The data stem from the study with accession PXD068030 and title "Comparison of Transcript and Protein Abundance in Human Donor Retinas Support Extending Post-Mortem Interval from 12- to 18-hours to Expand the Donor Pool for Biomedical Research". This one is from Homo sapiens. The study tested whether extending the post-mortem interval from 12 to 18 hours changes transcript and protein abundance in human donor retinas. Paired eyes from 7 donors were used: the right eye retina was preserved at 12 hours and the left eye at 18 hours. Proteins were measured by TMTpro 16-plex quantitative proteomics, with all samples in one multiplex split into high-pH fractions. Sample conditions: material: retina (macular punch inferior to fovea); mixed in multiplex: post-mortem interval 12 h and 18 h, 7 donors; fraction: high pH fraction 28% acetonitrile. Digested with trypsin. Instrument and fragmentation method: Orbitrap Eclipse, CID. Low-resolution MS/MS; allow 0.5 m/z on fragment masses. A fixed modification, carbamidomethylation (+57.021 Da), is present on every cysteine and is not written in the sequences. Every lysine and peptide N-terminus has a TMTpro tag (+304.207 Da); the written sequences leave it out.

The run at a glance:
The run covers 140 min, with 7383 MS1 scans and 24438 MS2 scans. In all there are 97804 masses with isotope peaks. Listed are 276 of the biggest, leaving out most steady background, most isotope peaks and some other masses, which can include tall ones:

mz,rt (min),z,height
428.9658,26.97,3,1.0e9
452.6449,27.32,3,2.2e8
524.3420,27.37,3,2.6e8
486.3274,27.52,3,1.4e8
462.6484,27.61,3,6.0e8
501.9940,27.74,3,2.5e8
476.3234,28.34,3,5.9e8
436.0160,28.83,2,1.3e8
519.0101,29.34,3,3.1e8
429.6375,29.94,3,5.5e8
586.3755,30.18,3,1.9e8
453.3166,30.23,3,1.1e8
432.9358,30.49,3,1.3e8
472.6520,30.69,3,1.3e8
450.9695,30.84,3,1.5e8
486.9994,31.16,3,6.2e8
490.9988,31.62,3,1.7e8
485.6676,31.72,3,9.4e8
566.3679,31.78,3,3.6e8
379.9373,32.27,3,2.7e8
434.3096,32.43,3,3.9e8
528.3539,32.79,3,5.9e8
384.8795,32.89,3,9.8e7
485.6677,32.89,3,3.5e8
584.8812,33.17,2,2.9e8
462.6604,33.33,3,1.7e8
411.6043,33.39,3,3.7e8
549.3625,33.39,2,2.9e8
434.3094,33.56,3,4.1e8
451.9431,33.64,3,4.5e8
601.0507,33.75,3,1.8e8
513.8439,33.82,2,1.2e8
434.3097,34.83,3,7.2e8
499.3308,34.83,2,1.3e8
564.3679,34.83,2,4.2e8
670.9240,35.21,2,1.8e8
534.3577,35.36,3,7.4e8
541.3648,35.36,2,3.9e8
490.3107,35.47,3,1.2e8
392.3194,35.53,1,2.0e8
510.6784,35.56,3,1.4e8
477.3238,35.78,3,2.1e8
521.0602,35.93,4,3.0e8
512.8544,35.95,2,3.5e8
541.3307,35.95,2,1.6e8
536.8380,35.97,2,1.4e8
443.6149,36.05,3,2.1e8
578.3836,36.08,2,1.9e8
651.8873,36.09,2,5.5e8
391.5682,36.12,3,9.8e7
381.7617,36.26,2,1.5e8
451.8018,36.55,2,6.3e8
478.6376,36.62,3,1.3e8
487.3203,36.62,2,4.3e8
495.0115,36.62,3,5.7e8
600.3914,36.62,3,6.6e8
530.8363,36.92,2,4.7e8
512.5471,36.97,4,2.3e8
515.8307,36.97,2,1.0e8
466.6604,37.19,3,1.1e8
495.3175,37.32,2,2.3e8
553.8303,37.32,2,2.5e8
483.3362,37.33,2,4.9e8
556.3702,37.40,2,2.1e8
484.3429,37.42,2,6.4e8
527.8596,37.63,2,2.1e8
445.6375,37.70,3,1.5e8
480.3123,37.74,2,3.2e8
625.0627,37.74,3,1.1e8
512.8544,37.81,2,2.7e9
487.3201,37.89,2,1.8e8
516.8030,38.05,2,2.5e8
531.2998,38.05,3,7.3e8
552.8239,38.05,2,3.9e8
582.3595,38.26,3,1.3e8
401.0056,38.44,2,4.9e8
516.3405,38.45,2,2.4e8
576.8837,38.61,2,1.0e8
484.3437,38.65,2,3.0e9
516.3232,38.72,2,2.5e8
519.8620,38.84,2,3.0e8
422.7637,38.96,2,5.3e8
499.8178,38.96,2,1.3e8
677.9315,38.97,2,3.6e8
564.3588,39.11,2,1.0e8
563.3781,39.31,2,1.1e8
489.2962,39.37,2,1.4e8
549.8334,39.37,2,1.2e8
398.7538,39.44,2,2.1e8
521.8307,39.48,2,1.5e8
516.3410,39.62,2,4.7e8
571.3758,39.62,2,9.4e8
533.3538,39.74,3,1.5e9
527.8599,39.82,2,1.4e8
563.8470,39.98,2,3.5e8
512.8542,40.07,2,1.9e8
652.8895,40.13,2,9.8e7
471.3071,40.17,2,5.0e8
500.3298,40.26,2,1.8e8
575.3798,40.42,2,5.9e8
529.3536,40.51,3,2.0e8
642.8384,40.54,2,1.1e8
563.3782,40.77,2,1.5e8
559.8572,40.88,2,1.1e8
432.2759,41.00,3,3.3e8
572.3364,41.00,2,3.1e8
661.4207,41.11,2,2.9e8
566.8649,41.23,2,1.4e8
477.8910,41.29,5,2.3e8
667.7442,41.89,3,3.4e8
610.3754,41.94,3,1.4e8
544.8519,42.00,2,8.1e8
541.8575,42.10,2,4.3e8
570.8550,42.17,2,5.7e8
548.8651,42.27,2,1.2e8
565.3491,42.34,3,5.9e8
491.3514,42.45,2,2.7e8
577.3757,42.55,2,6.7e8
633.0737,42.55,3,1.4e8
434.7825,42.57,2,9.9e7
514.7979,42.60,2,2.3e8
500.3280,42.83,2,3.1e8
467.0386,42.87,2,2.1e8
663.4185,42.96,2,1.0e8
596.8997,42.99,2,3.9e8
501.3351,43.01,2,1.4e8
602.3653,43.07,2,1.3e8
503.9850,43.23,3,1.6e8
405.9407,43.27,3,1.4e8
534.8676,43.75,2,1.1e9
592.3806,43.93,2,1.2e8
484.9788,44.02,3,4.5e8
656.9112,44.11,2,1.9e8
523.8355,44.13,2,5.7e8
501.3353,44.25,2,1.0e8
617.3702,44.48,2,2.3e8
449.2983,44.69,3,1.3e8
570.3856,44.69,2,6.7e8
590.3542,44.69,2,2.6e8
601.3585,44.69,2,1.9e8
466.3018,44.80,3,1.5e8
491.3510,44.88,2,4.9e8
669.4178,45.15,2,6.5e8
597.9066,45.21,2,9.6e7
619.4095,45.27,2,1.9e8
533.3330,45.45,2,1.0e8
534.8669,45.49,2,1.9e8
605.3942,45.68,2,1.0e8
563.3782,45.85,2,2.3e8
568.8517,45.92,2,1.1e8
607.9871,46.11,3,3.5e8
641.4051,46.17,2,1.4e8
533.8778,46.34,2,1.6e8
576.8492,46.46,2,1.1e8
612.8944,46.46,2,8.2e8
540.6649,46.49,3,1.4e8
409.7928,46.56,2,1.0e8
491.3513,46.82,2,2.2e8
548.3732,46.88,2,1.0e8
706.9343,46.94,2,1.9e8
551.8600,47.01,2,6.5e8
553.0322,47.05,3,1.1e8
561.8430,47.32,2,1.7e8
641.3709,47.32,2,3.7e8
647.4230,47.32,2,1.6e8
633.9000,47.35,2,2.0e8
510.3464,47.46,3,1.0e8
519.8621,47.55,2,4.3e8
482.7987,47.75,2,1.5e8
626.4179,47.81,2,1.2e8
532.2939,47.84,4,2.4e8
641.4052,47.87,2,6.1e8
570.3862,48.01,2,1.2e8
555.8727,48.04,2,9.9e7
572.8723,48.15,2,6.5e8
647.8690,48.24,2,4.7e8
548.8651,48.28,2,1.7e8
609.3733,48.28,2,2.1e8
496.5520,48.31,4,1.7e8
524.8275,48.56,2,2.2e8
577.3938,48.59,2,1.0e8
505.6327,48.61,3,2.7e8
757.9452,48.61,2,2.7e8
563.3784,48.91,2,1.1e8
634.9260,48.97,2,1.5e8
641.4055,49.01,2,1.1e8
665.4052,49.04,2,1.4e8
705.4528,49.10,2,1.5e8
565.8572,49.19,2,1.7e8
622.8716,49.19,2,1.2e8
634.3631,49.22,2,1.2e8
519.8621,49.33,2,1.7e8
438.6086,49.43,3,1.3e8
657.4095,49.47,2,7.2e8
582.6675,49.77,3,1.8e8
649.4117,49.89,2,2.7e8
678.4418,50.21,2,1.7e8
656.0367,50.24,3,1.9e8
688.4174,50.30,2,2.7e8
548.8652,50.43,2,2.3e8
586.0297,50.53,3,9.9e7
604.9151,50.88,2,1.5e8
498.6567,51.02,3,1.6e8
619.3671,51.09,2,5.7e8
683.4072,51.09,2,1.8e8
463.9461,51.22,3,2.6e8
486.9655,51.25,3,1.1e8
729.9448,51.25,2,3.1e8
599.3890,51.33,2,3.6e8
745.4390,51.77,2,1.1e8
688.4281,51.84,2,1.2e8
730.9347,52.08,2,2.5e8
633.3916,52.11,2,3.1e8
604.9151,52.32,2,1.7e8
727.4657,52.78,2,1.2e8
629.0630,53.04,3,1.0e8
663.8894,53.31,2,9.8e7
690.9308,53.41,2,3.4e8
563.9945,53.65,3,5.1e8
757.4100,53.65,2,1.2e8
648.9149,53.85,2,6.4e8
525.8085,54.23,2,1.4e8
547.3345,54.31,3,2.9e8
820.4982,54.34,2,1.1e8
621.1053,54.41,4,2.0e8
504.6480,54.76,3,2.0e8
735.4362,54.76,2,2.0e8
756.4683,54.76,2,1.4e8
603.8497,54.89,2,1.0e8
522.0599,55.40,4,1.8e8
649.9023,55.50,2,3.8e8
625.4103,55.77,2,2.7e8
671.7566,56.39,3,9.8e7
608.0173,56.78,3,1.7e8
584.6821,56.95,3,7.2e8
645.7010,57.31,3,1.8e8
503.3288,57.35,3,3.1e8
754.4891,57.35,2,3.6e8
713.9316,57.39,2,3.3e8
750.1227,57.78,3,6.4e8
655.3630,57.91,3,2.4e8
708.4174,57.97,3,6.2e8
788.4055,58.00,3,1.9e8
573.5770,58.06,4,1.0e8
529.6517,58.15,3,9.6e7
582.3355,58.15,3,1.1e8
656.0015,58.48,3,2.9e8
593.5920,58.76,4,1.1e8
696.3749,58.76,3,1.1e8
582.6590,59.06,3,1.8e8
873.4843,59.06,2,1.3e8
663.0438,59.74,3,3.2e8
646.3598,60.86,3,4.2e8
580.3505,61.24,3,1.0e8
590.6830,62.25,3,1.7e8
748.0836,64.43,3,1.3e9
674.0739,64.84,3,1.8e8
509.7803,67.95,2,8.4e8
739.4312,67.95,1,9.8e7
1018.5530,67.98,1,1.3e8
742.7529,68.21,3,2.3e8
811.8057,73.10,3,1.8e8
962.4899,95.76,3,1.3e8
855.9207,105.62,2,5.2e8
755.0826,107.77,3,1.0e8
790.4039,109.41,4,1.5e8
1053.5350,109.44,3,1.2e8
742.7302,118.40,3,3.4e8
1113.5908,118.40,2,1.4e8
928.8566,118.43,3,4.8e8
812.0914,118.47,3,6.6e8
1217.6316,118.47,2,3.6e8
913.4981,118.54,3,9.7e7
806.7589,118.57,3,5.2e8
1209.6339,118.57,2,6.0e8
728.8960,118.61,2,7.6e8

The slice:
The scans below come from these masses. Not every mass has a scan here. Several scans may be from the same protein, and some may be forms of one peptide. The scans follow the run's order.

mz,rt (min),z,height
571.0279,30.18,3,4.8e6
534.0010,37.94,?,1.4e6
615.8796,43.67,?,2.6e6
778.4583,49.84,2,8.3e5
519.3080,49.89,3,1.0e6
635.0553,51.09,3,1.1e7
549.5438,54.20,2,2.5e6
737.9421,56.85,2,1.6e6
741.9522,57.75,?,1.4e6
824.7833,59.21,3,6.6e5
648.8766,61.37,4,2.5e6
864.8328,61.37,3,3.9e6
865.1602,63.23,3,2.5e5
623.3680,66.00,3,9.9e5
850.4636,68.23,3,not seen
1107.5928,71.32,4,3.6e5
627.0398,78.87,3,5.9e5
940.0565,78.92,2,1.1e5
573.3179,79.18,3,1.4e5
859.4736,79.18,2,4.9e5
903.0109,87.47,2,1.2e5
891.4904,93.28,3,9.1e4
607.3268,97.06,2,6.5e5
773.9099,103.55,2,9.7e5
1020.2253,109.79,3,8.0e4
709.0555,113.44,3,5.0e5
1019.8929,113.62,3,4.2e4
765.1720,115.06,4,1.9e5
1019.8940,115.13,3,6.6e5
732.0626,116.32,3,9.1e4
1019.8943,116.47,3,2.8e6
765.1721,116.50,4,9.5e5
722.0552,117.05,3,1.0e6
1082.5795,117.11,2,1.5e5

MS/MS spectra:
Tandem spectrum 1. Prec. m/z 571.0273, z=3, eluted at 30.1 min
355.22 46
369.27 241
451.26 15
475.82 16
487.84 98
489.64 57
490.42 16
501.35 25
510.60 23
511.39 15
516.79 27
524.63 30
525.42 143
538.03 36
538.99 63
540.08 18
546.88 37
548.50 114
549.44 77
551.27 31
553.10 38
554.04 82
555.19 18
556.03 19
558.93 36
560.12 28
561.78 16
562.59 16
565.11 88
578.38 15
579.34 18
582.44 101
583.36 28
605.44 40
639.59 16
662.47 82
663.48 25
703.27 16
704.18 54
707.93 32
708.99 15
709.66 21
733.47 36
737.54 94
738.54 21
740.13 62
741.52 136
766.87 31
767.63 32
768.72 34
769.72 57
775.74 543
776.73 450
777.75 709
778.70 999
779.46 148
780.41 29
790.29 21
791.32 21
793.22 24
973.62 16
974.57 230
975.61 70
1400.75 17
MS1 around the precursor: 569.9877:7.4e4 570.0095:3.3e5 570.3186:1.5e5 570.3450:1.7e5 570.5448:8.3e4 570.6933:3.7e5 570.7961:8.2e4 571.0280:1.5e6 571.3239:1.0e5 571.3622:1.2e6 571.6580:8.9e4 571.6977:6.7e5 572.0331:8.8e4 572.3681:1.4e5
Peak assignments: 369.27 = b1^2+, 487.84 = y8^2+, 525.42 = b5^2+, 548.50 = y2, 554.04 = b6^2+, 565.11 = parent-18^3+, 582.44 = b7^2+, 605.44 = y3, 662.47 = y4, 663.48 = y4 isotope, 733.47 = y5, 737.54 = b1, 738.54 = b1 isotope, 974.57 = y8, 975.61 = y8 isotope
Sequences that fit:
  KPGSAGGPK - very strong
Source protein: CLIP-associating protein 2 (CLASP2, O75122)

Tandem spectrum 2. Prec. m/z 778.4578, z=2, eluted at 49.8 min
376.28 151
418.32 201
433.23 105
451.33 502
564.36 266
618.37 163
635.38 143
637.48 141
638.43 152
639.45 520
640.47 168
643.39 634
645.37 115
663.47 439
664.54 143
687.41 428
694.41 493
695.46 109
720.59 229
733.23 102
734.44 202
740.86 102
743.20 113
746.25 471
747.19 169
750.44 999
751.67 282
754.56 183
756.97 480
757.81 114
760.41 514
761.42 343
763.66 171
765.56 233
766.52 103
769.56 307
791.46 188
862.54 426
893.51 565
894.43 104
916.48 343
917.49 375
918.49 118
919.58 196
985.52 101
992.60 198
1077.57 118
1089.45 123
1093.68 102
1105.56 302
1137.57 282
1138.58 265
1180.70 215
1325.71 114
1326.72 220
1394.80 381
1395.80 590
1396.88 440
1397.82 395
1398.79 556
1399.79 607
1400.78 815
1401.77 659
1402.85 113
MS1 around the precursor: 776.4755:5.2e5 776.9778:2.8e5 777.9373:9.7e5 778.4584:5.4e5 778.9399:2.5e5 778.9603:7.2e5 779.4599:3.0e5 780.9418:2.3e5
Peak assignments: 376.28 = b1, 433.23 = y1-18, 451.33 = y1, 564.36 = b3, 635.38 = a4, 637.48 = y2, 645.37 = b4-18, 663.47 = b4, 664.54 = b4 isotope, 694.41 = y3, 695.46 = y3 isotope, 765.56 = y4, 766.52 = y4 isotope, 769.56 = parent-18^2+, 791.46 = b6, 862.54 = b7, 893.51 = y6, 894.43 = y6 isotope, 919.58 = b8, 992.60 = y7, 1077.57 = a9, 1093.68 = y8, 1105.56 = b9, 1180.70 = y9
Sequences that fit:
  ASTVGAAGWK - very strong
Source protein: Deoxyuridine 5'-triphosphate nucleotidohydrolase, mitochondrial (DUT, P33316)

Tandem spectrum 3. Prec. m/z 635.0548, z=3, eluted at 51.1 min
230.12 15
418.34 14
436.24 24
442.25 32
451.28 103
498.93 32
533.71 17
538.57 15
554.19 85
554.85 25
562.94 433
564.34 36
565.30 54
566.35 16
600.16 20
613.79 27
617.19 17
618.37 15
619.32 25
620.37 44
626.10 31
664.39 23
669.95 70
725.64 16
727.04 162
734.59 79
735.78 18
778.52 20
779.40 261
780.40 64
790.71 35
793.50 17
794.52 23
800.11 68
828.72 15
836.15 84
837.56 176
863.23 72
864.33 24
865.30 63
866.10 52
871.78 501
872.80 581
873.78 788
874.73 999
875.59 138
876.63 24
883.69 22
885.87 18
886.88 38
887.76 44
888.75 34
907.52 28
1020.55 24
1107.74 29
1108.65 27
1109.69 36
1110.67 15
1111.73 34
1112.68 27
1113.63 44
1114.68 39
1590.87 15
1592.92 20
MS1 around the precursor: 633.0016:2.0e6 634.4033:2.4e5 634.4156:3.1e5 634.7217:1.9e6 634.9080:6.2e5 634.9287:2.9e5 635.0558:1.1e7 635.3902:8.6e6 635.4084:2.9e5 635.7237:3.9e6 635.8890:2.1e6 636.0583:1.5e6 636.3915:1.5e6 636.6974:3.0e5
Peak assignments: 436.24 = b1, 442.25 = y2^2+, 451.28 = y1, 498.93 = y3^2+, 554.19 = y4-18^2+ or y4-17^2+, 562.94 = y4^2+, 565.30 = b2, 566.35 = b2 isotope, 620.37 = y5^2+, 664.39 = b3, 669.95 = y6^2+, 727.04 = b7^2+, 734.59 = y7^2+, 779.40 = b4, 780.40 = b4 isotope, 883.69 = y2, 907.52 = b5, 1020.55 = b6, 1107.74 = y4-17
Sequences that fit:
  MEVDQLKK - very strong
Source protein: Guanine nucleotide-binding protein G(T) subunit gamma-T1 (GNGT1, P63211)

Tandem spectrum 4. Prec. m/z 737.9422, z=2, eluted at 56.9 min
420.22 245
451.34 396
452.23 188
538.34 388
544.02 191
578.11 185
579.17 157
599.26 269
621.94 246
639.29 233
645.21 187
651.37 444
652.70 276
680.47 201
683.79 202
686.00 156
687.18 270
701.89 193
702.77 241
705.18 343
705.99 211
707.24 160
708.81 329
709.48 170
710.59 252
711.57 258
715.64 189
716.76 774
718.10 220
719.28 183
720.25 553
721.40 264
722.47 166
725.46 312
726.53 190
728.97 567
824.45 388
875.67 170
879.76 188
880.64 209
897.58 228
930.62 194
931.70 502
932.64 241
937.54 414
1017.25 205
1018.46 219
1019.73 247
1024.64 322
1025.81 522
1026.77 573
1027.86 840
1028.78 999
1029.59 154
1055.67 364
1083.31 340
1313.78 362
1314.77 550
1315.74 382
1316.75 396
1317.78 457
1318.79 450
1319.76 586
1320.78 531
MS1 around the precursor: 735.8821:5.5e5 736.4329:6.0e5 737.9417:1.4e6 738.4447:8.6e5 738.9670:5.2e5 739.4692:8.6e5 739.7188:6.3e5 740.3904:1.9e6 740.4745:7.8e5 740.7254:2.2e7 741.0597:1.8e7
Peak assignments: 420.22 = b1, 451.34 = y1, 538.34 = y2, 651.37 = y3, 725.46 = b4, 726.53 = b4 isotope, 728.97 = parent-18^2+, 824.45 = b5, 897.58 = y5, 937.54 = b6, 1024.64 = b7, 1055.67 = y7
Sequences that fit:
  DGTFVISK - very strong
Source protein: Phosphatidylglycerophosphatase and protein-tyrosine phosphatase 1 (PTPMT1, Q8WUK0)

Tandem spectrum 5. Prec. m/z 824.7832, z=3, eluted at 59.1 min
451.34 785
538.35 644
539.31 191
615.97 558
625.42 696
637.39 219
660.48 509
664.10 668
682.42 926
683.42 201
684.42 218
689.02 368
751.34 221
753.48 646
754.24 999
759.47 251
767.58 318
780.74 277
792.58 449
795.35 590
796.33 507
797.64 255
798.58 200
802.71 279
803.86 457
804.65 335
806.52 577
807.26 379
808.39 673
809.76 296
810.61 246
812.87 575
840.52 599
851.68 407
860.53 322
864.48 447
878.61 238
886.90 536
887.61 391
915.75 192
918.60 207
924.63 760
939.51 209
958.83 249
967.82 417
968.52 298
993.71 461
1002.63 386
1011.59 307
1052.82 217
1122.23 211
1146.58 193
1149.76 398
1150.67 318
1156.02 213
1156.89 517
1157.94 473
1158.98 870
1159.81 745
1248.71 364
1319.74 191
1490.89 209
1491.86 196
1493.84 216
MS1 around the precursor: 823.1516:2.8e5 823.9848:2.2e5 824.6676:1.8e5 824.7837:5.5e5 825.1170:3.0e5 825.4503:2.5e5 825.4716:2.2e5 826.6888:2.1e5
Peak assignments: 451.34 = y1, 538.35 = y2, 539.31 = y2 isotope, 615.97 = b9-18^2+, 625.42 = y3, 660.48 = b10^2+, 682.42 = y4, 683.42 = y4 isotope, 689.02 = b11^2+, 753.48 = y5, 767.58 = b12^2+, 840.52 = y6, 860.53 = b14^2+, 864.48 = b5, 915.75 = b16-18^2+, 924.63 = b16^2+, 939.51 = y7, 1011.59 = b18^2+, 1248.71 = b9, 1319.74 = b10, 1493.84 = y13-18
Sequences that fit:
  WSTANPSTVAGR[+0.9840]VSAGSSK - strong
Source protein: CLIP-associating protein 2 (CLASP2, O75122)

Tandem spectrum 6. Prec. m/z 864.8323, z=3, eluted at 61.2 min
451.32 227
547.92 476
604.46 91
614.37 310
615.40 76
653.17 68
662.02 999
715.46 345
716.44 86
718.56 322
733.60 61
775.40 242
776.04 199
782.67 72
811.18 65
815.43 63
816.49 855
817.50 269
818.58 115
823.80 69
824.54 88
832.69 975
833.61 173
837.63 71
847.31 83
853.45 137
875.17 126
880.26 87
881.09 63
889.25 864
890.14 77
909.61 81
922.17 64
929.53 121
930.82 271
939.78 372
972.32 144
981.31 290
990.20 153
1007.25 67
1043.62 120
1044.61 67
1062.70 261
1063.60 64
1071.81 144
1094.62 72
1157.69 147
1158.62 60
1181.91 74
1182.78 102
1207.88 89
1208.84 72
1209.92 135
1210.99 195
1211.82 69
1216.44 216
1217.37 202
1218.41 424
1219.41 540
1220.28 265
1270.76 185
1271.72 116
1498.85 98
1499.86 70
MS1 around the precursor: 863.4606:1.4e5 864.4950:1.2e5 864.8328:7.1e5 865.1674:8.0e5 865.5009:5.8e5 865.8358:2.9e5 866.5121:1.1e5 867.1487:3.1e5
Peak assignments: 451.32 = y1, 547.92 = b4^2+, 604.46 = b5^2+, 614.37 = y2, 615.40 = y2 isotope, 662.02 = b6^2+, 715.46 = y3, 716.44 = y3 isotope, 718.56 = b7^2+, 775.40 = b8^2+, 816.49 = y4, 817.50 = y4 isotope, 832.69 = b9^2+, 889.25 = b10^2+, 929.53 = y5, 939.78 = b11^2+, 981.31 = b12-18^2+, 990.20 = b12^2+, 1043.62 = y6, 1044.61 = y6 isotope, 1062.70 = b13-18^2+, 1071.81 = b13^2+, 1094.62 = b4, 1157.69 = y7, 1158.62 = y7 isotope, 1207.88 = b5, 1208.84 = b5 isotope, 1270.76 = y8, 1271.72 = y8 isotope, 1498.85 = y10, 1499.86 = y10 isotope
Sequences that fit:
  NKQDLDINNITTYK - very strong
Source protein: Calbindin (CALB1, P05937)

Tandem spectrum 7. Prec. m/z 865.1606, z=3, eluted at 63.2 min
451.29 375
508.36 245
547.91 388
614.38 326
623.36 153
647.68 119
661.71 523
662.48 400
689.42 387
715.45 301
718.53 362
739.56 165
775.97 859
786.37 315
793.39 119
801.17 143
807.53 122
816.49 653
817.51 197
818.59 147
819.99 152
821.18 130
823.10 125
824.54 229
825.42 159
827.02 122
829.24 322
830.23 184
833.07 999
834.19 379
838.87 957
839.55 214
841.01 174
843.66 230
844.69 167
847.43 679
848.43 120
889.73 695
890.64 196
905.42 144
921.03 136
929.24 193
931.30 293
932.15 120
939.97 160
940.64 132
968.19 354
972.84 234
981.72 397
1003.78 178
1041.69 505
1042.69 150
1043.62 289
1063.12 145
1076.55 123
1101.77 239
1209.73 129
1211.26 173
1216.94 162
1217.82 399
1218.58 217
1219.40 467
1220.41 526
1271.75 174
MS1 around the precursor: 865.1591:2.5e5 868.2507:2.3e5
Compared with scan 6, the neutral mass is about 0.98 Da heavier. Recurring here: that scan's b9^2+, b10^2+, b11^2+, y1, y2, y3, y4 and y6.
Peak assignments: 451.29 = y1, 547.91 = b4^2+, 614.38 = y2, 715.45 = y3, 718.53 = b7^2+, 775.97 = b8^2+, 816.49 = y4, 817.51 = y4 isotope, 833.07 = b9^2+, 889.73 = b10^2+, 939.97 = b11^2+, 981.72 = b12-18^2+, 1043.62 = y6, 1063.12 = b13-18^2+, 1076.55 = b4-18, 1271.75 = y8
Sequences that fit:
  NKQDLDIN[+0.9840]NITTYK - strong
  N[+0.9840]KQDLDINNITTYK - very weak
The fragments leave the site open.
Source protein: Calbindin (CALB1, P05937)

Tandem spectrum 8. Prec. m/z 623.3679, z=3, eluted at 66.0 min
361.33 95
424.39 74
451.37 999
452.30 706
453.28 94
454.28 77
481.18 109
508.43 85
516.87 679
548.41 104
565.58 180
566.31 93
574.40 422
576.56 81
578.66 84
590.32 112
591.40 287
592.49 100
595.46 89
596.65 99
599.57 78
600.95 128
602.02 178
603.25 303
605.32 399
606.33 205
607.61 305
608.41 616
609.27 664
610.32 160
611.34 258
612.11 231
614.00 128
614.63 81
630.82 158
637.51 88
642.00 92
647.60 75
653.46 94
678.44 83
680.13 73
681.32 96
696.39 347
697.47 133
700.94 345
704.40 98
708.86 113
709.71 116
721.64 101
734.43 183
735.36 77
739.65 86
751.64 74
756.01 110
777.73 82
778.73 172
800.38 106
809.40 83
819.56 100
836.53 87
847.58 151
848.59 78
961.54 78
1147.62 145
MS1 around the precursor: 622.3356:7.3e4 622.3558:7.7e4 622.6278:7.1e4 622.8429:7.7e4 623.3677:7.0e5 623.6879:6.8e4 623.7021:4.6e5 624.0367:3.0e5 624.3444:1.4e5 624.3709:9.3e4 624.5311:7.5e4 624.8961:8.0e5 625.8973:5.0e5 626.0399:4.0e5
Peak assignments: 361.33 = y3^2+, 451.37 = y1, 516.87 = b7^2+, 574.40 = b8^2+, 591.40 = y2-17, 592.49 = y2-17 isotope, 608.41 = y2, 630.82 = b9^2+, 708.86 = y10^2+, 721.64 = y3, 734.43 = b4, 735.36 = b4 isotope, 836.53 = y4, 847.58 = b5, 848.59 = b5 isotope, 961.54 = b6, 1147.62 = b8
Sequences that fit:
  FPGQLNADLR[+0.9840]K - strong
Source protein: Tubulin beta-4B chain (TUBB4B, P68371) (or a close relative)

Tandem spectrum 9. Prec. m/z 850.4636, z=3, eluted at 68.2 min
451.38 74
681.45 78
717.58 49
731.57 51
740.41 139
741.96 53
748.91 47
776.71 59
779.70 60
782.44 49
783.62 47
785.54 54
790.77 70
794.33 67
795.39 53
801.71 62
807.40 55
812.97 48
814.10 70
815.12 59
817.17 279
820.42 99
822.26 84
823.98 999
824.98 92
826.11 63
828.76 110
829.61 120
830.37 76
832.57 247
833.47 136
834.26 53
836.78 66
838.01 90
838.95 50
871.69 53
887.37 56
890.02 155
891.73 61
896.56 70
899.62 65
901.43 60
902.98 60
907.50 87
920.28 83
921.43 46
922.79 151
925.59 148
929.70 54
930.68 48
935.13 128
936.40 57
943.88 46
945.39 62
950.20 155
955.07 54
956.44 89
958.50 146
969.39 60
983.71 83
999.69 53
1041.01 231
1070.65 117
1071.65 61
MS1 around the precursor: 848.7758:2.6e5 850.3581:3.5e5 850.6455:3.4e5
Peak assignments: 451.38 = y1, 681.45 = y3, 740.41 = y11^2+, 822.26 = y12^2+, 907.50 = b6, 922.79 = y5, 935.13 = b15^2+, 1070.65 = b7, 1071.65 = b7 isotope
Sequences that fit:
  FPASSLYPSGSQTQIETK - strong
Source protein: Dystonin (DST, Q03001)

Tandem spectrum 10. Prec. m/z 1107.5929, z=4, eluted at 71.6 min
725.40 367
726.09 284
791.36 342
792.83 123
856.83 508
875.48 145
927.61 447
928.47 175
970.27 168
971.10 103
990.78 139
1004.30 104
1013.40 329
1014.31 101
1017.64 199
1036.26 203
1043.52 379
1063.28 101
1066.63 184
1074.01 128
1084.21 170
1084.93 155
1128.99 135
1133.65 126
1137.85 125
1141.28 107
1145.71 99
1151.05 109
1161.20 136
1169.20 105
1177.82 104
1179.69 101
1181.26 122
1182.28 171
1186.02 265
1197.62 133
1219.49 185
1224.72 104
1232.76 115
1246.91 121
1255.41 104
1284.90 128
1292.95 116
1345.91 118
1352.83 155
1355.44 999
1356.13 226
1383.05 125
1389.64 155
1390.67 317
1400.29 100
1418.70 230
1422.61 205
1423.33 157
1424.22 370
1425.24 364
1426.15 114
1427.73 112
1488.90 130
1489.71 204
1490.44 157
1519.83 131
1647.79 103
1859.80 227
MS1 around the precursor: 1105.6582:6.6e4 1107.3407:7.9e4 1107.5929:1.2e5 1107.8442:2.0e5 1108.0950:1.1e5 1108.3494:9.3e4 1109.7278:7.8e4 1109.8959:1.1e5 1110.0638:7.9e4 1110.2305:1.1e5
Peak assignments: 725.40 = b8^2+, 856.83 = b15^3+, 875.48 = y7, 927.61 = b17^3+ or y21^3+, 970.27 = b12^2+ or b18^3+, 1013.40 = b19^3+, 1017.64 = b7, 1389.64 = y12, 1390.67 = y21^2+ or b17^2+, 1489.71 = y23^2+, 1519.83 = b19^2+, 1647.79 = y14, 1859.80 = y16
Sequences that fit:
  EGLNSVIKPTQYKPVPDEEPNSTDVEETLER with an M+1 precursor - very weak
Source protein: Tropomodulin-1 (TMOD1, P28289), if the peptide is right

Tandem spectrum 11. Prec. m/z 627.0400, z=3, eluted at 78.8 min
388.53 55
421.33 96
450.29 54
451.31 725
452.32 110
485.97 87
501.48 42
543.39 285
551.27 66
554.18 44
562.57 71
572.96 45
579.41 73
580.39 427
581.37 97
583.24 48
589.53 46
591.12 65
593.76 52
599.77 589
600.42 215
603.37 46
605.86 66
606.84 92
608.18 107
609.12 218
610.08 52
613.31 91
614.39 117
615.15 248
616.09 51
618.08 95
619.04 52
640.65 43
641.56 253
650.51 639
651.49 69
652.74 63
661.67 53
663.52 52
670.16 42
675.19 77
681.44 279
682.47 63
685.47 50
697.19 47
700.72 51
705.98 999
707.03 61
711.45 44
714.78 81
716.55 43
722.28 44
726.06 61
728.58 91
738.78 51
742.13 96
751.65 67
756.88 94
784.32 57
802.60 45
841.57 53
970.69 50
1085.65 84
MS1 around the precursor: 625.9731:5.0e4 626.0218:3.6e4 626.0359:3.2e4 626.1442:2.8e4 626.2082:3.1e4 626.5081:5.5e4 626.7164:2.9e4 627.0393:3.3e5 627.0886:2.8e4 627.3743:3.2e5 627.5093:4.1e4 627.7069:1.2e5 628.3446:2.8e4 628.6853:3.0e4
Peak assignments: 421.33 = b5^2+, 451.31 = y1, 452.32 = y1 isotope, 485.97 = b6^2+, 501.48 = b2, 543.39 = b7^2+, 580.39 = y2, 581.37 = y2 isotope, 599.77 = b8^2+, 614.39 = b3, 641.56 = b9-18^2+, 650.51 = b9^2+, 663.52 = y3-18, 681.44 = y3, 682.47 = y3 isotope, 705.98 = b10-18^2+, 711.45 = b4-17, 714.78 = b10^2+, 728.58 = b4, 841.57 = b5, 970.69 = b6, 1085.65 = b7
Sequences that fit:
  PVINIEDLTEK - very strong
Source protein: Guanine nucleotide-binding protein G(T) subunit gamma-T1 (GNGT1, P63211)

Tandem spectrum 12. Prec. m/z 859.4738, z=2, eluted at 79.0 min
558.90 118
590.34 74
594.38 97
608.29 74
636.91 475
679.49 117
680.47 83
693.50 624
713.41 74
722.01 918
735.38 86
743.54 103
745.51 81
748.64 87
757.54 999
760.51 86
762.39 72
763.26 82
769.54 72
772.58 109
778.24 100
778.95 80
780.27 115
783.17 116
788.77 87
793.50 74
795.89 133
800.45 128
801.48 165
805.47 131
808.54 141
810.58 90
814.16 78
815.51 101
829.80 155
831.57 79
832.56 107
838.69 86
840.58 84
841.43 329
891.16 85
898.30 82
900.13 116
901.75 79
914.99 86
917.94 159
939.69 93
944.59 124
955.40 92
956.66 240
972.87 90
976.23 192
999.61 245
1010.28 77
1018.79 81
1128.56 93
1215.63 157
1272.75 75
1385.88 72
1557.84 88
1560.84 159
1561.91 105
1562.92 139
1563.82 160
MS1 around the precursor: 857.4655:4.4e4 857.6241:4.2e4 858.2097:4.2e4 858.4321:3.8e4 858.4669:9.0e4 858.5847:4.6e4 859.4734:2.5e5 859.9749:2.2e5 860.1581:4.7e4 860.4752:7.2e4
Peak assignments: 590.34 = b2, 608.29 = b8^2+, 636.91 = b9^2+, 693.50 = b10^2+, 722.01 = b11^2+, 757.54 = b12^2+, 762.39 = y7, 772.58 = a4, 800.45 = b4, 840.58 = b5-17, 956.66 = b6, 1128.56 = y11, 1215.63 = b8, 1272.75 = b9, 1385.88 = b10
Sequences that fit:
  REPLGVCVGIGAW - very strong
Source protein: 4-trimethylaminobutyraldehyde dehydrogenase (ALDH9A1, P49189)

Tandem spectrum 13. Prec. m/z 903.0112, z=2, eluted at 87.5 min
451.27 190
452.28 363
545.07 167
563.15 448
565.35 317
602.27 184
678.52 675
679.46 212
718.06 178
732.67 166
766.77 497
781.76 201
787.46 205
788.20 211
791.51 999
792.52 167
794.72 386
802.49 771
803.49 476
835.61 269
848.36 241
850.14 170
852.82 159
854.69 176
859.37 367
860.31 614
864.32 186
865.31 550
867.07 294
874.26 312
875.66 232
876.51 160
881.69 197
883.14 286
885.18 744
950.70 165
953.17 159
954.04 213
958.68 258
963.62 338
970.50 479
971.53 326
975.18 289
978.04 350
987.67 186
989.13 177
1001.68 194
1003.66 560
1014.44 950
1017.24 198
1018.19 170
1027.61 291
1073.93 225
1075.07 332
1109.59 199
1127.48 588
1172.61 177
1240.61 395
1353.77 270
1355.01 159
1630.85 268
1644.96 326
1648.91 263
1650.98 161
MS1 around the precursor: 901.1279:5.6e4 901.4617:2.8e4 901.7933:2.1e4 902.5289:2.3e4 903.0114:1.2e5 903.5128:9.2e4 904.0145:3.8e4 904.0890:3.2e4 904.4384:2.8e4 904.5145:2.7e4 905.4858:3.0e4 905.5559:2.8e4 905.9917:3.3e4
Peak assignments: 452.28 = b1, 565.35 = b2, 602.27 = y5, 678.52 = b3, 679.46 = b3 isotope, 791.51 = b4, 792.52 = b4 isotope, 802.49 = y7, 803.49 = y7 isotope, 1003.66 = b6, 1014.44 = y9, 1109.59 = y10-18, 1127.48 = y10, 1240.61 = y11, 1353.77 = y12, 1630.85 = b12
Sequences that fit:
  FLLLPDAEAQLDR - very strong
Source protein: Transmembrane protein 128 (TMEM128, Q5BJH2)

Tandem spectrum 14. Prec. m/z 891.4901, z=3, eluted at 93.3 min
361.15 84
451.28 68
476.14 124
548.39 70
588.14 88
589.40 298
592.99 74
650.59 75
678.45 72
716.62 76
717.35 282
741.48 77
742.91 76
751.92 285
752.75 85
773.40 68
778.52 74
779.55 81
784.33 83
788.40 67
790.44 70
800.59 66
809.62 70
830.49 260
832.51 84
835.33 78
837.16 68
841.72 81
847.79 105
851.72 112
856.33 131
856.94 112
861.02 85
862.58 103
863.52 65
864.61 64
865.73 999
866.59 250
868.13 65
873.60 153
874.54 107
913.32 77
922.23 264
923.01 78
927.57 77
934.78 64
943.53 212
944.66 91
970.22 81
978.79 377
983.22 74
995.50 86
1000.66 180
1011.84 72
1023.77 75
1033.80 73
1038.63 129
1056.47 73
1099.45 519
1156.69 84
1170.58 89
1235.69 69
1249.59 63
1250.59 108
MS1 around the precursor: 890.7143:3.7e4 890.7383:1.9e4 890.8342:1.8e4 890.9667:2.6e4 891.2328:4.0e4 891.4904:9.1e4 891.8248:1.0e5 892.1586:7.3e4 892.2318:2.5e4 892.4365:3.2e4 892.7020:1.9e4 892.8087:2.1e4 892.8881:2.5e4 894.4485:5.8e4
Peak assignments: 361.15 = y3, 476.14 = y4, 589.40 = y5, 678.45 = y12^2+, 716.62 = b10^2+, 717.35 = y6, 742.91 = b11-18^2+, 751.92 = b11^2+, 773.40 = b4, 830.49 = y7, 837.16 = y15^2+, 865.73 = b13^2+, 922.23 = b14^2+, 943.53 = y8, 944.66 = y8 isotope, 978.79 = b15^2+, 1000.66 = b6, 1038.63 = y9-18, 1056.47 = y9, 1099.45 = b17^2+, 1156.69 = b18^2+, 1170.58 = y10, 1249.59 = b20^2+
Sequences that fit:
  NQILNLTTDNANILLQIDN[+0.9840]AR - strong
Source protein: Keratin, type I cytoskeletal 10 (KRT10, P13645) (or a close relative), a common contaminant

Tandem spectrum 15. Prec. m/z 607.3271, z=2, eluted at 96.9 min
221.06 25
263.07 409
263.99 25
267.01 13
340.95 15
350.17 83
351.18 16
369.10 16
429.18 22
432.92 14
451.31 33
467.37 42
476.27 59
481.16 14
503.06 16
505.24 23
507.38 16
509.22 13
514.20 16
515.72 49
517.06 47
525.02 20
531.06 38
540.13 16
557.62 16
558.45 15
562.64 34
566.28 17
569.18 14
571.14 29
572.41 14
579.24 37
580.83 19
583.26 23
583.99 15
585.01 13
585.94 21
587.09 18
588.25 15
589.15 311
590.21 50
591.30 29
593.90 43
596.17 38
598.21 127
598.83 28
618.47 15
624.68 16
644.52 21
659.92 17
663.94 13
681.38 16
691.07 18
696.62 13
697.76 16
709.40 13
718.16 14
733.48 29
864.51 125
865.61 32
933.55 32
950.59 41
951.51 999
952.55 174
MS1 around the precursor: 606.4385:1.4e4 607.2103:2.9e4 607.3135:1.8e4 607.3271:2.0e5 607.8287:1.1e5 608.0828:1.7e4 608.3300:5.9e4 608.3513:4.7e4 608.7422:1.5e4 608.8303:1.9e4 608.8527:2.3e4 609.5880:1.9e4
Peak assignments: 263.07 = y2, 350.17 = y3, 351.18 = y3 isotope, 505.24 = b2, 596.17 = y5, 598.21 = parent-18^2+, 733.48 = b4, 864.51 = b5, 865.61 = b5 isotope, 933.55 = b6-18, 951.51 = b6, 952.55 = b6 isotope
Sequences that fit:
  SILDMSPF - very strong
Source protein: H(+)/Cl(-) exchange transporter 3 (CLCN3, P51790)

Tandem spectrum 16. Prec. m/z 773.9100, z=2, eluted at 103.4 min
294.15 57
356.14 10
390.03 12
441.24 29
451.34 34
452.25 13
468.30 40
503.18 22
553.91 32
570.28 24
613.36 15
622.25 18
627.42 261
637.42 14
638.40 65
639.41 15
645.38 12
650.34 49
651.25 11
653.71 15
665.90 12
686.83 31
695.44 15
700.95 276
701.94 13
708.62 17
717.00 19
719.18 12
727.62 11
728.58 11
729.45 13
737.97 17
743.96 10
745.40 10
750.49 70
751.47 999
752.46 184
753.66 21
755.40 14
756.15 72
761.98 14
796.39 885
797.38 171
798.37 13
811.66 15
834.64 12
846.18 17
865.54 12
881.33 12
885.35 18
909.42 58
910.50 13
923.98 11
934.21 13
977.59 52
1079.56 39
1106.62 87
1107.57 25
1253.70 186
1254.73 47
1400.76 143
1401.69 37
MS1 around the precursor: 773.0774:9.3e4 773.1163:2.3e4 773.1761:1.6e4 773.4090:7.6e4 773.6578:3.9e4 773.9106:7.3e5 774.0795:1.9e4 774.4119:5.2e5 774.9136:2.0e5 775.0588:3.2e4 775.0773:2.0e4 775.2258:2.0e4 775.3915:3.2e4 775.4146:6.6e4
Peak assignments: 294.15 = y2, 441.24 = y3, 468.30 = b1, 570.28 = y4, 638.40 = b3, 639.41 = b3 isotope, 751.47 = b4, 752.46 = b4 isotope, 796.39 = y6, 797.38 = y6 isotope, 909.42 = y7, 910.50 = y7 isotope, 977.59 = b6, 1079.56 = y9, 1106.62 = b7, 1107.57 = b7 isotope, 1253.70 = b8, 1254.73 = b8 isotope, 1400.76 = b9, 1401.69 = b9 isotope
Sequences that fit:
  YGLIPEEFFQ - very strong
Source protein: ATP synthase peripheral stalk subunit b, mitochondrial (ATP5PB, P24539)

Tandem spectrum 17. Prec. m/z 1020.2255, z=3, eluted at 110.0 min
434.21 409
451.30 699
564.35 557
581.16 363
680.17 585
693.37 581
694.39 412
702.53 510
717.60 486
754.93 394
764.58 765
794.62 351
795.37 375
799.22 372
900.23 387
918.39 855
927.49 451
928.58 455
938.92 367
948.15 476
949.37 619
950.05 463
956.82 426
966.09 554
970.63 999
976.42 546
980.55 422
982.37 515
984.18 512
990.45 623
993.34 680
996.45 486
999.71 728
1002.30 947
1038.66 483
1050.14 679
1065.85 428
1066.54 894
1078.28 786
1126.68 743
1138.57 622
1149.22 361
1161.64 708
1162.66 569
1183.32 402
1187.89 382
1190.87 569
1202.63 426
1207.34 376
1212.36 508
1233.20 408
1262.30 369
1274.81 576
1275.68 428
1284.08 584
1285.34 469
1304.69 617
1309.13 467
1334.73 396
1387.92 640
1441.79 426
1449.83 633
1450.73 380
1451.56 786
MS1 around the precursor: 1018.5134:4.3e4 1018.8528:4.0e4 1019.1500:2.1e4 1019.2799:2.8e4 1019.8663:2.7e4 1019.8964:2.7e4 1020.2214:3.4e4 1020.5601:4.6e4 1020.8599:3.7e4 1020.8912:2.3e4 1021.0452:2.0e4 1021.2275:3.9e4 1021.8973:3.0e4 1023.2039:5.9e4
Peak assignments: 434.21 = b1, 451.30 = y1, 564.35 = y2, 693.37 = y3, 764.58 = y4, 927.49 = y5, 1066.54 = b17^2+, 1126.68 = y7, 1161.64 = b8, 1162.66 = b8 isotope, 1274.81 = b9, 1275.68 = b9 isotope, 1304.69 = b21^2+, 1387.92 = b10, 1441.79 = y10
Sequences that fit:
  EPGLFDVVIIN[+0.9840]DSLDQAYAELK - weak
  EPGLFDVVIINDSLDQAYAELK with an M+1 precursor - very weak
Source protein: Guanylate kinase (GUK1, Q16774), if the peptide is right

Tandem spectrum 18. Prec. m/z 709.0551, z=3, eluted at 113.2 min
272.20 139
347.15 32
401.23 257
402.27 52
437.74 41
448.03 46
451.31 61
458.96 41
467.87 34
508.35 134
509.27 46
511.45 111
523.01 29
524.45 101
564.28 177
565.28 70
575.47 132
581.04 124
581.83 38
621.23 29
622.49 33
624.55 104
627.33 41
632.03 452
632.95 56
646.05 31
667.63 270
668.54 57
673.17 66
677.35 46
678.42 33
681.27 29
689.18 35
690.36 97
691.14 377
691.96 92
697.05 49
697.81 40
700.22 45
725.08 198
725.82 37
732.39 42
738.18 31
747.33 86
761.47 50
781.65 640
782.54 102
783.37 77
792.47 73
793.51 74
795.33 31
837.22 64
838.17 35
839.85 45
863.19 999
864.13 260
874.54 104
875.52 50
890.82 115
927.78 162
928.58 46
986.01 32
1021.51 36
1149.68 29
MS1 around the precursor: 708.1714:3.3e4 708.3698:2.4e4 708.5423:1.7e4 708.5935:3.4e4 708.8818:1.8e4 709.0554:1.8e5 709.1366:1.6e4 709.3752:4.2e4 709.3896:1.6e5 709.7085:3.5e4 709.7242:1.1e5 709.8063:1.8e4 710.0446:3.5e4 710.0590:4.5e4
Peak assignments: 272.20 = y2, 401.23 = y3, 402.27 = y3 isotope, 511.45 = b6^2+, 564.28 = y4, 565.28 = y4 isotope, 575.47 = b7^2+, 632.03 = b8^2+, 667.63 = b9^2+, 677.35 = y5, 725.08 = b10^2+, 761.47 = b4, 781.65 = b11^2+, 792.47 = y6, 863.19 = b12^2+, 874.54 = b5, 875.52 = b5 isotope, 927.78 = b13^2+, 1021.51 = b6, 1149.68 = b7
Sequences that fit:
  EVDILFQLADLYEPR - very strong
Source protein: Electrogenic aspartate/glutamate antiporter SLC25A13, mitochondrial (SLC25A13, Q9UJS0)

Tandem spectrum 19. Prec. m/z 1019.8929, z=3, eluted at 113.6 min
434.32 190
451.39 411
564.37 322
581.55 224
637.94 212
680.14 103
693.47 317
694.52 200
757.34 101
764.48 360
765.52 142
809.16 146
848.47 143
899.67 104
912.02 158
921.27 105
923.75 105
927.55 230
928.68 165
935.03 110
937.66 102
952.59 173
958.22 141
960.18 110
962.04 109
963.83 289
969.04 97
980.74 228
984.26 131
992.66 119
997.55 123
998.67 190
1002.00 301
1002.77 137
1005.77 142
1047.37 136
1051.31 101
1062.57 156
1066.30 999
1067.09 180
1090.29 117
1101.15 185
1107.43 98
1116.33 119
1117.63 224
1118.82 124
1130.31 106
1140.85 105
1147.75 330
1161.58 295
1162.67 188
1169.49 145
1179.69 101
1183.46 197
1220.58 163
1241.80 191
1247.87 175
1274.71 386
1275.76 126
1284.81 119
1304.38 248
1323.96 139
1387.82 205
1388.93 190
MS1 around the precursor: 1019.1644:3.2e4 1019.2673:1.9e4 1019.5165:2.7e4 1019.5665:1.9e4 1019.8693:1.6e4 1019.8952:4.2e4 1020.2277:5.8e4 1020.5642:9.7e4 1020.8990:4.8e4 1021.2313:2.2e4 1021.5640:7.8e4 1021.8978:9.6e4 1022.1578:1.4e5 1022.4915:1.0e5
Peak assignments: 434.32 = b1, 451.39 = y1, 564.37 = y2, 693.47 = y3, 764.48 = y4, 765.52 = y4 isotope, 809.16 = b12^2+, 848.47 = b5, 927.55 = y5, 928.68 = y5 isotope, 998.67 = y6 or y15^2+, 1062.57 = b7, 1066.30 = b17^2+, 1147.75 = b18^2+, 1161.58 = b8, 1162.67 = b8 isotope, 1241.80 = y8, 1247.87 = b20^2+, 1274.71 = b9, 1275.76 = b9 isotope, 1387.82 = b10, 1388.93 = b10 isotope
Sequences that fit:
  EPGLFDVVIINDSLDQAYAELK - very strong
Source protein: Guanylate kinase (GUK1, Q16774)

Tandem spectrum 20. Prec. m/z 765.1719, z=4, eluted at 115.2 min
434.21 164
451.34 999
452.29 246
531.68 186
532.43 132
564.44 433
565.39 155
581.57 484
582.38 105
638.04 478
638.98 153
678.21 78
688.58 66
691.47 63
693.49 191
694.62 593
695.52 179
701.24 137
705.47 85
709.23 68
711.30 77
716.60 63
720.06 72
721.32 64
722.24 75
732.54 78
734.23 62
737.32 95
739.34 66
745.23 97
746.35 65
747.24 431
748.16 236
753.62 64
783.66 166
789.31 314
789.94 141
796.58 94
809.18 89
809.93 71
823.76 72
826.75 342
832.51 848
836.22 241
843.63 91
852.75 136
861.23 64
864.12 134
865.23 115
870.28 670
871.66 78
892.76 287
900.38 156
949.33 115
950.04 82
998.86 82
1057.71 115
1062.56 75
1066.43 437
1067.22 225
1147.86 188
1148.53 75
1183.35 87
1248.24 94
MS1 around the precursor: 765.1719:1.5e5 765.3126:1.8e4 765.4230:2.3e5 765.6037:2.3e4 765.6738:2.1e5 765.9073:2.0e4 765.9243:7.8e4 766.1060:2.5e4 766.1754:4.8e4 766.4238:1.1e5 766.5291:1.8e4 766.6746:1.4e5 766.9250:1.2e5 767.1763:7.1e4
Same neutral mass as scan 19, in a different charge state, but 2 min later. Recurring here: scan 19's b1, b7, b12^2+, b17^2+, b18^2+, y1, y2 and y3.
Peak assignments: 434.21 = b1, 451.34 = y1, 452.29 = y1 isotope, 564.44 = y2, 565.39 = y2 isotope, 581.57 = b8^2+, 638.04 = b9^2+, 693.49 = y3, 694.62 = b10^2+, 809.18 = b12^2+, 836.22 = y12^2+, 843.63 = b13-18^2+, 852.75 = b13^2+, 892.76 = y13^2+, 949.33 = y14^2+, 998.86 = y15^2+, 1062.56 = b7, 1066.43 = b17^2+, 1147.86 = b18^2+, 1183.35 = b19^2+
Sequences that fit:
  EPGLFDVVIINDSLDQAYAELK - very strong
Source protein: Guanylate kinase (GUK1, Q16774)

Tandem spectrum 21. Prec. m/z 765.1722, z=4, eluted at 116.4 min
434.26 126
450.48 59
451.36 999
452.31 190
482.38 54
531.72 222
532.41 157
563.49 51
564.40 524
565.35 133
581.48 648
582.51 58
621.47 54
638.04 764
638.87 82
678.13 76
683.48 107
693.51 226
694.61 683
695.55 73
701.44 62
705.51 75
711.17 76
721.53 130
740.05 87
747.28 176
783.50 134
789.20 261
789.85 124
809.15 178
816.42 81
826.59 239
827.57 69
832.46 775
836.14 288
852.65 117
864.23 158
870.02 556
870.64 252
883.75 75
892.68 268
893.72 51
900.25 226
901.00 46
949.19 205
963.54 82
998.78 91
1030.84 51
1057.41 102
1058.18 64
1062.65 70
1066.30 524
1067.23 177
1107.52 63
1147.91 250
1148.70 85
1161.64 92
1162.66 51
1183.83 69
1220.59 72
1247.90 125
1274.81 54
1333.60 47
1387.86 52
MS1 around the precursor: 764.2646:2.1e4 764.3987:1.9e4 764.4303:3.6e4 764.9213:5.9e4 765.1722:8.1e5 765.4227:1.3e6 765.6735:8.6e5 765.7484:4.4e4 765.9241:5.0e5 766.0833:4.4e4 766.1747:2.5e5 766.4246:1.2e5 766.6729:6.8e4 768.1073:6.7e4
Same precursor as scan 20. The peaks in common include that scan's b17^2+, b18^2+, y1, y2, y3, y12^2+, y13^2+ and y14^2+.
Peak assignments: 434.26 = b1, 451.36 = y1, 452.31 = y1 isotope, 564.40 = y2, 565.35 = y2 isotope, 581.48 = b8^2+, 621.47 = y8^2+, 638.04 = b9^2+, 678.13 = y9^2+, 683.48 = b4-18, 693.51 = y3, 694.61 = b10^2+, 701.44 = b4, 721.53 = y10^2+, 809.15 = b12^2+, 836.14 = y12^2+, 852.65 = b13^2+, 892.68 = y13^2+, 900.25 = b14-18^2+, 949.19 = y14^2+, 963.54 = b6, 998.78 = y15^2+ or y6, 1030.84 = b16^2+, 1062.65 = b7, 1066.30 = b17^2+, 1147.91 = b18^2+, 1161.64 = b8, 1162.66 = b8 isotope, 1247.90 = b20^2+, 1274.81 = b9, 1387.86 = b10
Sequences that fit:
  EPGLFDVVIINDSLDQAYAELK - very strong
Source protein: Guanylate kinase (GUK1, Q16774)

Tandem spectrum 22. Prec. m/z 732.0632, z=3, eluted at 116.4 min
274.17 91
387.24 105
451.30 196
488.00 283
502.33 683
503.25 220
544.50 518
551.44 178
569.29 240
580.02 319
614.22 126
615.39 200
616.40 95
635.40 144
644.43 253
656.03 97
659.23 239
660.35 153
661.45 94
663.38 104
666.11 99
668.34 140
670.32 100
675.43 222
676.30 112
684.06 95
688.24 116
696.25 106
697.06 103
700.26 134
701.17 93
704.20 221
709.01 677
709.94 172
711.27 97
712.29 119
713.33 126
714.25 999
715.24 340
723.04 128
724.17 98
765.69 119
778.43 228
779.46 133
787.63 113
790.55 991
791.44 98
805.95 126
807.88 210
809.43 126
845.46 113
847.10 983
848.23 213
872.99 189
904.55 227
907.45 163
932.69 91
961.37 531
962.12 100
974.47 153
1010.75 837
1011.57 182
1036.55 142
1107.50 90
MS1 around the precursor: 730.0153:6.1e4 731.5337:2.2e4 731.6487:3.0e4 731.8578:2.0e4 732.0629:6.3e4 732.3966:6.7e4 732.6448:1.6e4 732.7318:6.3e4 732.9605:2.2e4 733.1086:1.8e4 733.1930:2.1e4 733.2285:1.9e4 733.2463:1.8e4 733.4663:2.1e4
Peak assignments: 274.17 = y2, 387.24 = y3, 502.33 = y4, 503.25 = y4 isotope, 544.50 = b7^2+, 580.02 = b8^2+, 615.39 = y5, 616.40 = y5 isotope, 644.43 = b9^2+, 659.23 = b4, 675.43 = y11^2+, 709.01 = b10^2+, 778.43 = y6, 779.46 = y6 isotope, 790.55 = b11^2+, 845.46 = b5, 847.10 = b12^2+, 904.55 = b13^2+, 907.45 = y7, 961.37 = b14^2+, 974.47 = b6, 1010.75 = b15^2+, 1036.55 = y8, 1107.50 = y9
Sequences that fit:
  SPAVWELAEEYLDIVR - strong
Source protein: tRNA-dihydrouridine(16/17) synthase [NAD(P)(+)]-like (DUS1L, Q6P1R4)

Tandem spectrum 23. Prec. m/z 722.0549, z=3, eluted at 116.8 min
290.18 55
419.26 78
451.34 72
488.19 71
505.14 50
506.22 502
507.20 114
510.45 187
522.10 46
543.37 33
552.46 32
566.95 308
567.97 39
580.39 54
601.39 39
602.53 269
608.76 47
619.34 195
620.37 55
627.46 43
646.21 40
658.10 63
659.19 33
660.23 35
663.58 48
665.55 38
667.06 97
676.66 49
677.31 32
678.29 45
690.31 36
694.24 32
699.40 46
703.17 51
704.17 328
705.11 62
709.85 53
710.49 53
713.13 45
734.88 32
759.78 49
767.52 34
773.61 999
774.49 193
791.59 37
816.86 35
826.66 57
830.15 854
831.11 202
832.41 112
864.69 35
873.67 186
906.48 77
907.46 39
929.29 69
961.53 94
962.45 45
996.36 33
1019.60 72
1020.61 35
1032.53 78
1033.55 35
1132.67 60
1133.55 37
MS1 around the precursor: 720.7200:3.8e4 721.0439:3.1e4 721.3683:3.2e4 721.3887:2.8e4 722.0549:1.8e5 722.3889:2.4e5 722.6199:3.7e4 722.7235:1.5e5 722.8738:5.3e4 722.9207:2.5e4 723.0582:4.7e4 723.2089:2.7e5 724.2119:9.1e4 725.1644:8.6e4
Peak assignments: 290.18 = y2, 419.26 = y3, 488.19 = y4-18, 506.22 = y4, 507.20 = y4 isotope, 510.45 = b6^2+, 566.95 = b7^2+, 602.53 = b8^2+, 619.34 = y5, 620.37 = y5 isotope, 667.06 = b9^2+, 773.61 = b11^2+, 791.59 = b4, 830.15 = b12^2+, 832.41 = y7, 873.67 = b13^2+, 906.48 = b5, 907.46 = b5 isotope, 961.53 = y8, 962.45 = y8 isotope, 1019.60 = b6, 1020.61 = b6 isotope, 1032.53 = y9, 1033.55 = y9 isotope, 1132.67 = b7, 1133.55 = b7 isotope
Sequences that fit:
  LELMDIIAENVLSEDR - very strong
Source protein: Vacuolar protein sorting-associated protein 33A (VPS33A, Q96AX1)

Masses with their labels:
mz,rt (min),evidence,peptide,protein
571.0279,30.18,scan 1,KPGSAGGPK,CLASP2
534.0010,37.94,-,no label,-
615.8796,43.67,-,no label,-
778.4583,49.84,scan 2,ASTVGAAGWK,DUT
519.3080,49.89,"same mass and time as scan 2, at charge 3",ASTVGAAGWK,DUT
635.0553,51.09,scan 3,MEVDQLKK,GNGT1
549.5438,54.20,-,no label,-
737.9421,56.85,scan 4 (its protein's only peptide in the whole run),DGTFVISK,PTPMT1 (rests on one peptide)
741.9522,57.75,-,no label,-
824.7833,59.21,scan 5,WSTANPSTVAGR[+0.9840]VSAGSSK,CLASP2
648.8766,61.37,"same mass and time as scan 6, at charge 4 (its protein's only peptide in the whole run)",NKQDLDINNITTYK,CALB1 (rests on one peptide)
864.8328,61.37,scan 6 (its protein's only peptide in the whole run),NKQDLDINNITTYK,CALB1 (rests on one peptide)
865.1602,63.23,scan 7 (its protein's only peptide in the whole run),NKQDLDIN[+0.9840]NITTYK (site uncertain),CALB1 (rests on one peptide)
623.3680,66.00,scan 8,FPGQLNADLR[+0.9840]K,TUBB4B (or a close relative)
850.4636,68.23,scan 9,FPASSLYPSGSQTQIETK,DST
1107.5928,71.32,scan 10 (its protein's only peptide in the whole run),EGLNSVIKPTQYKPVPDEEPNSTDVEETLER with an M+1 precursor (only a guess),"TMOD1, if the peptide is right (rests on one peptide)"
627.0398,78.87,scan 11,PVINIEDLTEK,GNGT1
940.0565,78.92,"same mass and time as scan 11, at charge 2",PVINIEDLTEK,GNGT1
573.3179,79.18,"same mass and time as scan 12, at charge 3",REPLGVCVGIGAW,ALDH9A1
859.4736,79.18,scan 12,REPLGVCVGIGAW,ALDH9A1
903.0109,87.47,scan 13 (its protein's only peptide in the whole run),FLLLPDAEAQLDR,TMEM128 (rests on one peptide)
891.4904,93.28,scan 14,NQILNLTTDNANILLQIDN[+0.9840]AR,"KRT10 (or a close relative), a contaminant"
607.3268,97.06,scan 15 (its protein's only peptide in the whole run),SILDMSPF,CLCN3 (rests on one peptide)
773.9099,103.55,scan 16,YGLIPEEFFQ,ATP5PB
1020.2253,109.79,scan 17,EPGLFDVVIIN[+0.9840]DSLDQAYAELK (only a guess),"GUK1, if the peptide is right"
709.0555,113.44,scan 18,EVDILFQLADLYEPR,SLC25A13
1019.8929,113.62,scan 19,EPGLFDVVIINDSLDQAYAELK,GUK1
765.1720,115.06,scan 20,EPGLFDVVIINDSLDQAYAELK,GUK1
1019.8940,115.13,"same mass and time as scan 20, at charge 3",EPGLFDVVIINDSLDQAYAELK,GUK1
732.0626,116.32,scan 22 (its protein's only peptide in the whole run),SPAVWELAEEYLDIVR,DUS1L (rests on one peptide)
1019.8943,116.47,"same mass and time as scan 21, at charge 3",EPGLFDVVIINDSLDQAYAELK,GUK1
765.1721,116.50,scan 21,EPGLFDVVIINDSLDQAYAELK,GUK1
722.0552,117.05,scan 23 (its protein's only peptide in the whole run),LELMDIIAENVLSEDR,VPS33A (rests on one peptide)
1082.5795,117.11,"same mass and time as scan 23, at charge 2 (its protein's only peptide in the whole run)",LELMDIIAENVLSEDR,VPS33A (rests on one peptide)

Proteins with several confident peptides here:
- Scans 1 and 5: 2 peptides of CLIP-associating protein 2 (CLASP2, O75122). These scans cover residues 44-52 and 339-357 of its 1294 residues.
- Scans 3 and 11: 2 peptides of Guanine nucleotide-binding protein G(T) subunit gamma-T1 (GNGT1, P63211). These scans cover residues 2-12 and 17-24 of its 74 residues.